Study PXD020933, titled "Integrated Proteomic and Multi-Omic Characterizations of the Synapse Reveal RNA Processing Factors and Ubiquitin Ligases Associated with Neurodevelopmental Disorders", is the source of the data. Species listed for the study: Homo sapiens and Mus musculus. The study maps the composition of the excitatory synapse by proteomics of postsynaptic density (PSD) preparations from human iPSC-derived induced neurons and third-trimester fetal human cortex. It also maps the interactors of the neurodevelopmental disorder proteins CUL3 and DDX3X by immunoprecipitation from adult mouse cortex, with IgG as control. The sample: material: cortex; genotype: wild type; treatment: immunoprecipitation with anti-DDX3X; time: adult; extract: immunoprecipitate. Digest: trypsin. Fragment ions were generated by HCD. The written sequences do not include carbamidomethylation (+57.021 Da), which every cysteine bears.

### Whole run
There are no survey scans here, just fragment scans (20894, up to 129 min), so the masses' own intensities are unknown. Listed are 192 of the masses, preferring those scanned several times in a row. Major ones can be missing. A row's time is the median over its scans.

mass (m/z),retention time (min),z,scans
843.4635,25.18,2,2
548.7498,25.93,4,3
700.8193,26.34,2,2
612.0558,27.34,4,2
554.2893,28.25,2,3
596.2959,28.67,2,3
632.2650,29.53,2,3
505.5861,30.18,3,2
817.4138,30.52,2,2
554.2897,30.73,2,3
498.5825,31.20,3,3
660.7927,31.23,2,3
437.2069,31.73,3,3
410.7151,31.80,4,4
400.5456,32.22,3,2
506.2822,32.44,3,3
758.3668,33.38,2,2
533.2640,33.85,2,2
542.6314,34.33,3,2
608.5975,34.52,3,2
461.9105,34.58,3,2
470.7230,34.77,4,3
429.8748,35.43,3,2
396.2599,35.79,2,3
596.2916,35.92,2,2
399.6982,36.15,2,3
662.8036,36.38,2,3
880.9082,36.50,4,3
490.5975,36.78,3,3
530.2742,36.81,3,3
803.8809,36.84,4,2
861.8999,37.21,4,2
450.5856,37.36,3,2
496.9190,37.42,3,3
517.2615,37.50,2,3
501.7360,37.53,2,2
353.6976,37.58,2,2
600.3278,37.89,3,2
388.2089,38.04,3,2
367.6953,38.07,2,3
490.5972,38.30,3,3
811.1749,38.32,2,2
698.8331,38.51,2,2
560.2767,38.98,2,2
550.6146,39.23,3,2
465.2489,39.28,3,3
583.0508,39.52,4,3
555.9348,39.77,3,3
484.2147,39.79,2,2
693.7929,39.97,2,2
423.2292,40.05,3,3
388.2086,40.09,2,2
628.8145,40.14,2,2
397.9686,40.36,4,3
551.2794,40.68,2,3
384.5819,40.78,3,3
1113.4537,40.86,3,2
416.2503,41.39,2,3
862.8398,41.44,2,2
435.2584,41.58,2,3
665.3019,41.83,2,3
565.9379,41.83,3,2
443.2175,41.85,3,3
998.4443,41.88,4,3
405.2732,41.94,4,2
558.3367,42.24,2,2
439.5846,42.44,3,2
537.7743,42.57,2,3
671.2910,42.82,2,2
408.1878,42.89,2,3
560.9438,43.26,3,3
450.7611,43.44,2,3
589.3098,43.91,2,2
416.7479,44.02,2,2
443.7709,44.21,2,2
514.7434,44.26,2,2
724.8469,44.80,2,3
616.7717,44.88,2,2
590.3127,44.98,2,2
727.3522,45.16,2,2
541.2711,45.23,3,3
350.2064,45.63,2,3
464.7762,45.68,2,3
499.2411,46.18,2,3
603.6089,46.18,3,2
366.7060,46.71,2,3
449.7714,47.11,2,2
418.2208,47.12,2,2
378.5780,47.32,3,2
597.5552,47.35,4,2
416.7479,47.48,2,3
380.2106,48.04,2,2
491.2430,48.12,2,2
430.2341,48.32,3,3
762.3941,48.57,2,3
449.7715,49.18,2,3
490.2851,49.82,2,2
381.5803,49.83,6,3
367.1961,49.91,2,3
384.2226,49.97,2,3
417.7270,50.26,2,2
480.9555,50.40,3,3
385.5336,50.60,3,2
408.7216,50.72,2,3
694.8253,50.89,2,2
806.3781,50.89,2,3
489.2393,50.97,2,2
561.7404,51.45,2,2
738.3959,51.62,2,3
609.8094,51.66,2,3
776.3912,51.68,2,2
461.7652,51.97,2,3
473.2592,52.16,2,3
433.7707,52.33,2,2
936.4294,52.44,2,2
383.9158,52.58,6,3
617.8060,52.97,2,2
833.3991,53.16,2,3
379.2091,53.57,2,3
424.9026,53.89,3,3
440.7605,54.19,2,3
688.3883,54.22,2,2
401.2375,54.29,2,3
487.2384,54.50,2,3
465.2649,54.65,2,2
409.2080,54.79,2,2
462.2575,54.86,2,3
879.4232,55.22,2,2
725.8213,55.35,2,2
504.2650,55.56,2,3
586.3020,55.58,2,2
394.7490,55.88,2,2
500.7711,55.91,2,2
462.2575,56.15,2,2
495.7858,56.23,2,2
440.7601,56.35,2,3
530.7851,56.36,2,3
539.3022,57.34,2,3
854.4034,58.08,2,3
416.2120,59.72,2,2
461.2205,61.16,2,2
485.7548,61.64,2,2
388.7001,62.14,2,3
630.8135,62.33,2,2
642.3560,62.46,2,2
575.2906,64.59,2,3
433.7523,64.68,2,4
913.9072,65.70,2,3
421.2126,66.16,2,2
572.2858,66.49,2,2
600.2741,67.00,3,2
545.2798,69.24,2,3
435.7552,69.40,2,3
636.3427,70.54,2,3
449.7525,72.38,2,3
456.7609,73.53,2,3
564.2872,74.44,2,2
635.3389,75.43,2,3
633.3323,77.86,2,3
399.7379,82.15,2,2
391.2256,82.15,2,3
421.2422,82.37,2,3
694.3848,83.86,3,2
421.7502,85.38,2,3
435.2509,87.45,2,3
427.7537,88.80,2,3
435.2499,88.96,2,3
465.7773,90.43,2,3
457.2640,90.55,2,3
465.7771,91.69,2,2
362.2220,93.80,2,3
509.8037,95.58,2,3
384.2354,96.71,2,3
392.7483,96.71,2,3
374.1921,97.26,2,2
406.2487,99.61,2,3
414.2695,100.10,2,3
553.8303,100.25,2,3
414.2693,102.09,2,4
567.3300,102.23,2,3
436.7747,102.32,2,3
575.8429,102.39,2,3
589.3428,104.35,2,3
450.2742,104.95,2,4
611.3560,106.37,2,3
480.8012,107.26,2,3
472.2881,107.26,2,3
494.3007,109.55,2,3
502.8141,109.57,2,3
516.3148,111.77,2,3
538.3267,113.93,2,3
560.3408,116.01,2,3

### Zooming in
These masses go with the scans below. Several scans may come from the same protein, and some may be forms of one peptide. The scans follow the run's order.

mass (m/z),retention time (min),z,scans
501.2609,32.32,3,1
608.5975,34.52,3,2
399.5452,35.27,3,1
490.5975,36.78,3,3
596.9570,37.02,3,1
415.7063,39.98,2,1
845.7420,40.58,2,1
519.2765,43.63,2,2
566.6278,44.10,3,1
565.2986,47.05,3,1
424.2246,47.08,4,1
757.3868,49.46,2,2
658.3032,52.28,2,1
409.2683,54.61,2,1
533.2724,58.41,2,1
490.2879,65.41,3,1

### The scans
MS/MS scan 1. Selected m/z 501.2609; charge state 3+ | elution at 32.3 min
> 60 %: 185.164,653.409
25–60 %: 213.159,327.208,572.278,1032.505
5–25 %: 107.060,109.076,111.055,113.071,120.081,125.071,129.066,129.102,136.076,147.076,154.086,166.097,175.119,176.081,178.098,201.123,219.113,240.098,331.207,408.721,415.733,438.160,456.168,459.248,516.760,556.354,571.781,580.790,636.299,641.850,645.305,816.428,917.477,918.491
Peak labels: 175.119 [y1 +R], 331.207 [y3 +GV], 556.354 [y5 +PK], 653.409 [y6 +P], 327.208 [y6 2+], 816.428 [y7 +M[Dioxidation]], 408.721 [y7 2+], 917.477 [y8 +T], 459.248 [y8 2+], 1032.505 [y9 +D], 516.760 [y9 2+], 580.790 [y10 2+ +Q], 645.305 [y11 2+ +E], 213.159 [b2 +IV], 571.781 [y10-H2O 2+], 572.278 [y10-NH3 2+], 636.299 [y11-H2O 2+], 185.164 [a2]
Proposed peptide: IVEQDTM[Dioxidation]PPKGVR, fairly high, 90%
From: ATP-dependent RNA helicase DDX3X (Ddx3x, Q62167, Mus musculus) (or a close relative)

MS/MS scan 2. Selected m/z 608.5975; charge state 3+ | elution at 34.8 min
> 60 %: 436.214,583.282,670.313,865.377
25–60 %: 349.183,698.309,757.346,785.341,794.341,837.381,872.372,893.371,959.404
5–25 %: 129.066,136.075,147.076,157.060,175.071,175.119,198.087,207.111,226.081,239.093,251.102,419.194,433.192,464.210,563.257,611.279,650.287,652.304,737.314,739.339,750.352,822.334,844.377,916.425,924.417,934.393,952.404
Peak labels: 175.119 [y1 +R], 349.183 [y3 +SS], 436.214 [y4 +S], 583.282 [y5 +F], 670.313 [y6 +S], 757.346 [y7 +S], 872.372 [y8 +S[Formyl]], 959.404 [y9 +S], 563.257 [b4], 650.287 [b5 +S], 737.314 [b6 +S], 794.341 [b7 +G], 865.377 [b8 +A], 433.192 [b8 2+], 952.404 [b9 +S], 652.304 [y6-H2O], 739.339 [y7-H2O], 934.393 [b9-H2O], 251.102 [a2], 837.381 [a8], 924.417 [a9], 129.066 [internal GA], 147.076 [internal SS-CO], 157.060 [internal SS-H2O], 175.071 [internal SS], 136.075 [Y immonium]
Proposed peptide: DYRQSSGASS[Formyl]SSFSSSR, low, 60% or DYRQSSGASSS[Formyl]SFSSSR, very low, 25% or another sequence or form, very low, 15%
From: ATP-dependent RNA helicase DDX3X (Ddx3x, Q62167, Mus musculus)

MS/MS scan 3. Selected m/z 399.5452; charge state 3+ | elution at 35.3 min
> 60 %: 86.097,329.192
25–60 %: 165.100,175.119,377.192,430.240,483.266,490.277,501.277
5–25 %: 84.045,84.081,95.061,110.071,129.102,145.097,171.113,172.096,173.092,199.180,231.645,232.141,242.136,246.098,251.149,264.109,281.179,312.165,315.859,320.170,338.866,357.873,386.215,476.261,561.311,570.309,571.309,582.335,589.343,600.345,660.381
Peak labels: 175.119 [y1 +R], 232.141 [y2 +G], 329.192 [y3 +P], 165.100 [y3 2+], 430.240 [y4 +T], 501.277 [y5 +A], 600.345 [y6 +V], 312.165 [y3-NH3], 483.266 [y5-H2O], 242.136 [y5-H2O 2+], 582.335 [y6-H2O], 145.097 [internal AT-CO], 171.113 [internal VA], 173.092 [internal AT], 86.097 [L/I immonium], 110.071 [H immonium]
Proposed peptide: GCH[Oxidation]LLVATPGR, medium, 70% or another sequence or form, very low, 30%
From: ATP-dependent RNA helicase DDX3X (Ddx3x, Q62167, Mus musculus) (or a close relative), if the peptide is right

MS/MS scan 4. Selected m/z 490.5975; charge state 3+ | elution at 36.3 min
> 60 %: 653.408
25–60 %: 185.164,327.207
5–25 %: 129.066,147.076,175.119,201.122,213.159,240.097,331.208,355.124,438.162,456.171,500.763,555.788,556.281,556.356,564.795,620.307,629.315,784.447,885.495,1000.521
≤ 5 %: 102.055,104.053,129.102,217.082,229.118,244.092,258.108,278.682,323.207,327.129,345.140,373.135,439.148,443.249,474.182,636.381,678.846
Against scan 1, this peptide measures about 31.99 Da lighter. Shared peaks include that scan's b2, y1, y3, y5, y6 and y6 2+. Shifted by that mass, divided by the ion's charge: that scan's y7 to 784.447, y8 to 885.495, y8 2+ to 443.249, y9 to 1000.521, y9 2+ to 500.763.
Peak labels: 175.119 [y1 +R], 331.208 [y3 +GV], 556.356 [y5 +PK], 278.682 [y5 2+], 653.408 [y6 +P], 327.207 [y6 2+], 784.447 [y7 +M], 885.495 [y8 +T], 443.249 [y8 2+], 1000.521 [y9 +D], 500.763 [y9 2+], 564.795 [y10 2+ +Q], 629.315 [y11 2+ +E], 678.846 [y12 2+ +V], 213.159 [b2 +IV], 636.381 [y6-NH3], 555.788 [y10-H2O 2+], 556.281 [y10-NH3 2+], 620.307 [y11-H2O 2+], 185.164 [a2], 201.122 [internal VE-CO], 217.082 [internal DT], 229.118 [internal VE], 240.097 [internal EQ-H2O], 244.092 [internal QD], 258.108 [internal EQ], 323.207 [internal PPK], 327.129 [internal QDT-H2O], 345.140 [internal QDT], 355.124 [internal EQD-H2O], 373.135 [internal EQD], 474.182 [internal EQDT], 102.055 [E immonium], 104.053 [M immonium]
Proposed peptide: IVEQDTMPPKGVR, high, 99%
From: ATP-dependent RNA helicase DDX3X (Ddx3x, Q62167, Mus musculus) (or a close relative)

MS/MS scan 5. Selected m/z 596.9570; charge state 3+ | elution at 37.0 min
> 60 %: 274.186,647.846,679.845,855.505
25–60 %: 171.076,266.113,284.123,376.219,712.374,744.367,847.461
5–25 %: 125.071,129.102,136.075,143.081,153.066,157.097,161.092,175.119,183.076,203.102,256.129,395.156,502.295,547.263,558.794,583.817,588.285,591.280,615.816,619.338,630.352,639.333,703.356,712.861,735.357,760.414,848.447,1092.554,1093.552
Peak labels: 175.119 [y1 +R], 274.186 [y2 +V], 502.295 [y4 +VE], 630.352 [y5 +Q], 855.505 [y7 +PK], 558.794 [y9 2+ +NM[Oxidation]], 615.816 [y10 2+ +N], 679.845 [y12 2+ +GA], 744.367 [y13 2+ +E], 583.817 [y10-CH4SO 2+], 647.846 [y12-CH4SO 2+], 735.357 [y13-H2O 2+], 183.076 [b2-H2O], 284.123 [b3-H2O], 591.280 [precursor-NH3 3+]
Proposed peptide: [Acetyl]-ASTEGANNM[Oxidation]PKQVEVR, high, 99%
From: Excitatory amino acid transporter 2 (Slc1a2, P43006, Mus musculus)

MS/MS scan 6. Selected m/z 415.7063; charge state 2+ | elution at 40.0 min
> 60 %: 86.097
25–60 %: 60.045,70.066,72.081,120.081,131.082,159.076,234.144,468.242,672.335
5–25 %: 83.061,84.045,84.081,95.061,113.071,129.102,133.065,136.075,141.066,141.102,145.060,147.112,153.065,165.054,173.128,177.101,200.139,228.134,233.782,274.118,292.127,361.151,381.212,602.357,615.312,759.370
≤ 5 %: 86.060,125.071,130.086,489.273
Peak labels: 147.112 [y1 +K], 234.144 [y2 +S], 381.212 [y3 +F], 615.312 [y5 +YA], 672.335 [y6 +G], 759.370 [y7 +S], 159.076 [b2 +AS], 129.102 [y1-H2O], 130.086 [y1-NH3], 141.066 [b2-H2O], 361.151 [b4-H2O], 131.082 [a2], 292.127 [internal GYA], 60.045 [S immonium], 84.081 [K-NH3 immonium], 120.081 [F immonium], 136.075 [Y immonium]
Proposed peptide: ASGYAFSK, high, 99%
From: Ighg protein (Ighg, Q8R3H6, Mus musculus)

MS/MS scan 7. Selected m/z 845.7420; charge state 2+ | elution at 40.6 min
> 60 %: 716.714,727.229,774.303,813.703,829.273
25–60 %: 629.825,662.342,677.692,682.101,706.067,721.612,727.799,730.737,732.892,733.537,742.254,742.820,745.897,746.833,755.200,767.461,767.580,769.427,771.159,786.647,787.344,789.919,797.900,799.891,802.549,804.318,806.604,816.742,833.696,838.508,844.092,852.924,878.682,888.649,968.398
Peak labels: no assignments
Proposed peptide: not identified

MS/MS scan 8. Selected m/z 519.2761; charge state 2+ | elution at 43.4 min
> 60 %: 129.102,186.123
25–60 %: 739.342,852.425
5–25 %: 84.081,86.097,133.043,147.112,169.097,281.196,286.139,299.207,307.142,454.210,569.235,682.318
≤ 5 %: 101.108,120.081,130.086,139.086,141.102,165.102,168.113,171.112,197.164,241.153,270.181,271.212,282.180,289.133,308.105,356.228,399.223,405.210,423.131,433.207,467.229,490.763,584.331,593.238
Peak labels: 147.112 [y1 +K], 307.142 [y2 +C], 454.210 [y3 +F], 569.235 [y4 +D], 682.318 [y5 +L], 739.342 [y6 +G], 852.425 [y7 +I], 490.763 [y8 2+ +K], 186.123 [b2 +GK], 299.207 [b3 +I], 356.228 [b4 +G], 129.102 [y1-H2O], 130.086 [y1-NH3], 289.133 [y2-H2O], 168.113 [b2-H2O], 169.097 [b2-NH3], 281.196 [b3-H2O], 282.180 [b3-NH3], 271.212 [a3], 171.112 [internal IG], 286.139 [internal GLD], 308.105 [internal FC], 399.223 [internal IGLD], 423.131 [internal DFC], 433.207 [internal GLDF], 84.081 [K-NH3 immonium], 86.097 [L/I immonium], 101.108 [K immonium], 120.081 [F immonium], 133.043 [C(cam) immonium]
Proposed peptide: GKIGLDFCK, high, 99%
From: ATP-dependent RNA helicase DDX3X (Ddx3x, Q62167, Mus musculus) (or a close relative)

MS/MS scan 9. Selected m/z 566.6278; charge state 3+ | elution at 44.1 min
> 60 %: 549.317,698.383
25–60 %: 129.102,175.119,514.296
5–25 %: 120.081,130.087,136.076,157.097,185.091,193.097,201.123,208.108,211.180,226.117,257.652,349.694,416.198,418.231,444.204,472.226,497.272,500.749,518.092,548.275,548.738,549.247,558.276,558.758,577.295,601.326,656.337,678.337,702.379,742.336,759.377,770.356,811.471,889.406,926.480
Peak labels: 175.119 [y1 +R], 514.296 [y4 +PIE], 257.652 [y4 2+], 601.326 [y5 +S], 698.383 [y6 +P], 349.694 [y6 2+], 811.471 [y7 +L], 926.480 [y8 +D], 416.198 [b3 +[Formyl]-CKV], 444.204 [b7 2+], 500.749 [b8 2+ +L], 497.272 [y4-NH3], 157.097 [internal PS-CO], 185.091 [internal PS]
Proposed peptide: [Formyl]-CKVNNKDLPSPIER, medium, 75% or CK[Formyl]VNNKDLPSPIER, very low, 10% or another sequence or form, very low, 15%
From: Immunoglobulin heavy constant gamma 2B (Ighg2b, P01867, Mus musculus)

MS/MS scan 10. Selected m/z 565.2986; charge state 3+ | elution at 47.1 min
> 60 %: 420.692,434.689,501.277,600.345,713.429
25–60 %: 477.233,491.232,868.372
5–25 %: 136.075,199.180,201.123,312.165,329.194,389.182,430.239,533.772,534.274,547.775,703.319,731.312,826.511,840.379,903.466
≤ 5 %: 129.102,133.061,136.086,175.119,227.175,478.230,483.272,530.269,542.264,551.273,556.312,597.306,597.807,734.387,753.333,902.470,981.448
Peak labels: 175.119 [y1 +R], 329.194 [y3 +PG], 430.239 [y4 +T], 501.277 [y5 +A], 600.345 [y6 +V], 713.429 [y7 +L], 826.511 [y8 +L], 731.312 [b6], 868.372 [b7 +H], 434.689 [b7 2+], 981.448 [b8 +L], 491.232 [b8 2+], 547.775 [b9 2+ +L], 597.306 [b10 2+ +V], 312.165 [y3-NH3], 201.123 [a2], 703.319 [a6], 840.379 [a7], 199.180 [internal LL-CO], 227.175 [internal LL], 597.807 [b10 2+ isotope]
Proposed peptide: DLERGCHLLVATPGR, high, 99%
From: ATP-dependent RNA helicase DDX3X (Ddx3x, Q62167, Mus musculus) (or a close relative)

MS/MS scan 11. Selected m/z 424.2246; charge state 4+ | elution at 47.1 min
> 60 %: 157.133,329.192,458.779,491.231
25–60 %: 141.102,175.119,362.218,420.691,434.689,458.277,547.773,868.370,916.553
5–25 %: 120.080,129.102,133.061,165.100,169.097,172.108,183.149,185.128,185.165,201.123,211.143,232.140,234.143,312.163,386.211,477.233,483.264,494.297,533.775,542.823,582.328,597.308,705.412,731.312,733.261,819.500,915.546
Same neutral mass as scan 10, at another charge and at about the same time. Shared peaks include that scan's b6, b7, b7 2+, b8 2+, b9 2+, b10 2+, y1 and y3.
Peak labels: 175.119 [y1 +R], 232.140 [y2 +G], 329.192 [y3 +P], 165.100 [y3 2+], 731.312 [b6], 868.370 [b7 +H], 434.689 [b7 2+], 491.231 [b8 2+ +L], 547.773 [b9 2+ +L], 597.308 [b10 2+ +V], 312.163 [y3-NH3], 483.264 [y5-H2O], 582.328 [y6-H2O], 201.123 [a2]
Proposed peptide: DLERGCHLLVATPGR, high, 99%
From: ATP-dependent RNA helicase DDX3X (Ddx3x, Q62167, Mus musculus) (or a close relative)

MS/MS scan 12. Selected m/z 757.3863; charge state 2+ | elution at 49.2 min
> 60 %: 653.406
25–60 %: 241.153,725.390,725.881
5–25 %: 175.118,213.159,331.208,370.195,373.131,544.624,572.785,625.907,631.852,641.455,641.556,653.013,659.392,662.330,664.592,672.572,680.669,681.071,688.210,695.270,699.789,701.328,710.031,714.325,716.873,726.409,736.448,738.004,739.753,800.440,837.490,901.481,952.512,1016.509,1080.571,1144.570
Relative to scan 4, this peptide measures about 43.99 Da heavier. The peaks in common include that scan's y1, y3 and y6.
Peak labels: 175.118 [y1 +R], 331.208 [y3 +GV], 653.406 [y6 +PPK], 800.440 [y7 +M[Oxidation]], 901.481 [y8 +T], 1016.509 [y9 +D], 1144.570 [y10 +Q], 572.785 [y10 2+], 241.153 [b2 +[Formyl]-IV], 370.195 [b3 +E], 714.325 [b6 +QDT], 837.490 [y8-CH4SO], 952.512 [y9-CH4SO], 1080.571 [y10-CH4SO], 213.159 [a2], 373.131 [internal EQD]
Proposed peptide: [Formyl]-IVEQDTM[Oxidation]PPKGVR, fairly high, 85% or another sequence or form, very low, 15%
From: ATP-dependent RNA helicase DDX3X (Ddx3x, Q62167, Mus musculus) (or a close relative)

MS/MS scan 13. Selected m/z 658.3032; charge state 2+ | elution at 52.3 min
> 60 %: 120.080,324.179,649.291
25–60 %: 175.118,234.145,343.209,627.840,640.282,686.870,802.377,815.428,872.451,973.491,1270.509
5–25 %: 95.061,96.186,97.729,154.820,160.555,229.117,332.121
Peak labels: no assignments
Proposed peptide: not identified

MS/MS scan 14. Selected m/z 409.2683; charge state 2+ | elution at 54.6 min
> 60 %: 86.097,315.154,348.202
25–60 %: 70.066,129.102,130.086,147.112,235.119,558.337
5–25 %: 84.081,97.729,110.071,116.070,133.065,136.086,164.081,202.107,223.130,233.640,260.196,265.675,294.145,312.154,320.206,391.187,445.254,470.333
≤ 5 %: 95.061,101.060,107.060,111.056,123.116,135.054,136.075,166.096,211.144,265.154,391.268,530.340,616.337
Peak labels: 147.112 [y1 +K], 260.196 [y2 +I], 470.333 [y4 +PI], 164.081 [b1 +[Delta:H(2)C(2)]-H], 235.119 [b2 +A], 348.202 [b3 +I], 445.254 [b4 +P], 223.130 [b4 2+], 558.337 [b5 +I], 129.102 [y1-H2O], 130.086 [y1-NH3], 136.086 [a1], 320.206 [a3], 530.340 [a5], 211.144 [internal IP], 70.066 [P immonium], 84.081 [K-NH3 immonium], 86.097 [L/I immonium], 110.071 [H immonium]
Proposed peptide: [Delta:H(2)C(2)]-HAIPIIK, fairly high, 85% or another sequence or form, very low, 15%
From: ATP-dependent RNA helicase DDX3X (Ddx3x, Q62167, Mus musculus) (or a close relative)

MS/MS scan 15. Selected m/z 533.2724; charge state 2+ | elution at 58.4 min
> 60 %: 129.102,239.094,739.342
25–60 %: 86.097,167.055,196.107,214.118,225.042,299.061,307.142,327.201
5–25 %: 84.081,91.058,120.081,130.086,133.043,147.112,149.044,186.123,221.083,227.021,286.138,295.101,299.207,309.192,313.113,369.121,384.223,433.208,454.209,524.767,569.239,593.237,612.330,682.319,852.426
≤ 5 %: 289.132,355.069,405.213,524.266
Compared with scan 8, the neutral mass is about 27.99 Da heavier. Recurring here: that scan's y1, y2, y3, y4, y5, y6 and y7. Moved by the same mass: scan 8's b2 to 214.118, b3 to 327.201, b4 to 384.223.
Peak labels: 147.112 [y1 +K], 307.142 [y2 +C], 454.209 [y3 +F], 569.239 [y4 +D], 682.319 [y5 +L], 739.342 [y6 +G], 852.426 [y7 +I], 214.118 [b2 +[Formyl]-GK], 327.201 [b3 +I], 384.223 [b4 +G], 612.330 [b6 +LD], 129.102 [y1-H2O], 130.086 [y1-NH3], 289.132 [y2-H2O], 196.107 [b2-H2O], 309.192 [b3-H2O], 186.123 [a2], 299.207 [a3], 524.266 [precursor-H2O 2+], 286.138 [internal GLD], 433.208 [internal GLDF], 84.081 [K-NH3 immonium], 86.097 [L/I immonium], 120.081 [F immonium], 133.043 [C(cam) immonium]
Proposed peptide: [Formyl]-GKIGLDFCK, fairly high, 85% or another sequence or form, very low, 15%
From: ATP-dependent RNA helicase DDX3X (Ddx3x, Q62167, Mus musculus) (or a close relative)

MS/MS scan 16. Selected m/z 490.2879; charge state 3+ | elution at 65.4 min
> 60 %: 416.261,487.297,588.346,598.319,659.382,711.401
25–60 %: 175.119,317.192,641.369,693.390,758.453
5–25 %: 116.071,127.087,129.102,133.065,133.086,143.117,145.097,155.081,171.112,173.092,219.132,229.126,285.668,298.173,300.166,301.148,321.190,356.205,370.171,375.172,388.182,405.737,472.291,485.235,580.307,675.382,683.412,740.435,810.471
Peak labels: 175.119 [y1 +R], 317.192 [y3 +AA], 416.261 [y4 +V], 487.297 [y5 +A], 588.346 [y6 +T], 659.382 [y7 +A], 758.453 [y8 +V], 301.148 [b3 +[Formyl]-SGK], 388.182 [b4 +S], 485.235 [b5 +P], 598.319 [b6 +I], 711.401 [b7 +L], 356.205 [b7 2+], 810.471 [b8 +V], 405.737 [b8 2+], 300.166 [y3-NH3], 285.668 [y6-H2O 2+], 641.369 [y7-H2O], 321.190 [y7-H2O 2+], 740.435 [y8-H2O], 370.171 [b4-H2O], 580.307 [b6-H2O], 693.390 [b7-H2O], 683.412 [a7], 143.117 [internal VA-CO], 145.097 [internal AT-CO], 155.081 [internal AT-H2O], 171.112 [internal VA], 173.092 [internal AT]
Proposed peptide: [Formyl]-SGKSPILVATAVAAR, medium, 80% or S[Formyl]GKSPILVATAVAAR, very low, 5% or another sequence or form, very low, 15%
From: ATP-dependent RNA helicase DDX3X (Ddx3x, Q62167, Mus musculus) (or a close relative)

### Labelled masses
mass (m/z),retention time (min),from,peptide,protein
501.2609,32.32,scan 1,IVEQDTM[Dioxidation]PPKGVR,Ddx3x (or a close relative)
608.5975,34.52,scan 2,DYRQSSGASS[Formyl]SSFSSSR (site uncertain),Ddx3x
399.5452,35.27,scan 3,GCH[Oxidation]LLVATPGR (uncertain),"Ddx3x (or a close relative), if the peptide is right"
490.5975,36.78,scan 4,IVEQDTMPPKGVR,Ddx3x (or a close relative)
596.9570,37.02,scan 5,[Acetyl]-ASTEGANNM[Oxidation]PKQVEVR,Slc1a2
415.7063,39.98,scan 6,ASGYAFSK,Ighg
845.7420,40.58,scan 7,unknown,-
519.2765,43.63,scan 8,GKIGLDFCK,Ddx3x (or a close relative)
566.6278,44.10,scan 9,[Formyl]-CKVNNKDLPSPIER (site uncertain),Ighg2b
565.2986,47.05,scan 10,DLERGCHLLVATPGR,Ddx3x (or a close relative)
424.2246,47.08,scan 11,DLERGCHLLVATPGR,Ddx3x (or a close relative)
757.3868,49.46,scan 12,[Formyl]-IVEQDTM[Oxidation]PPKGVR,Ddx3x (or a close relative)
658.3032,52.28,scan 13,unknown,-
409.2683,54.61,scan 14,[Delta:H(2)C(2)]-HAIPIIK,Ddx3x (or a close relative)
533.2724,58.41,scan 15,[Formyl]-GKIGLDFCK,Ddx3x (or a close relative)
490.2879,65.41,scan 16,[Formyl]-SGKSPILVATAVAAR (site uncertain),Ddx3x (or a close relative)

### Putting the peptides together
- Scans 1, 2, 4, 8, 10, 11, 12, 14, 15 and 16: 6 peptides of ATP-dependent RNA helicase DDX3X (Ddx3x, Q62167, Mus musculus). These scans cover residues 209-215, 312-326, 334-342, 364-376, 489-503 and 601-617 of its 662 residues. 5 of the peptides could also come from a close relative. Scan 3 may belong here too.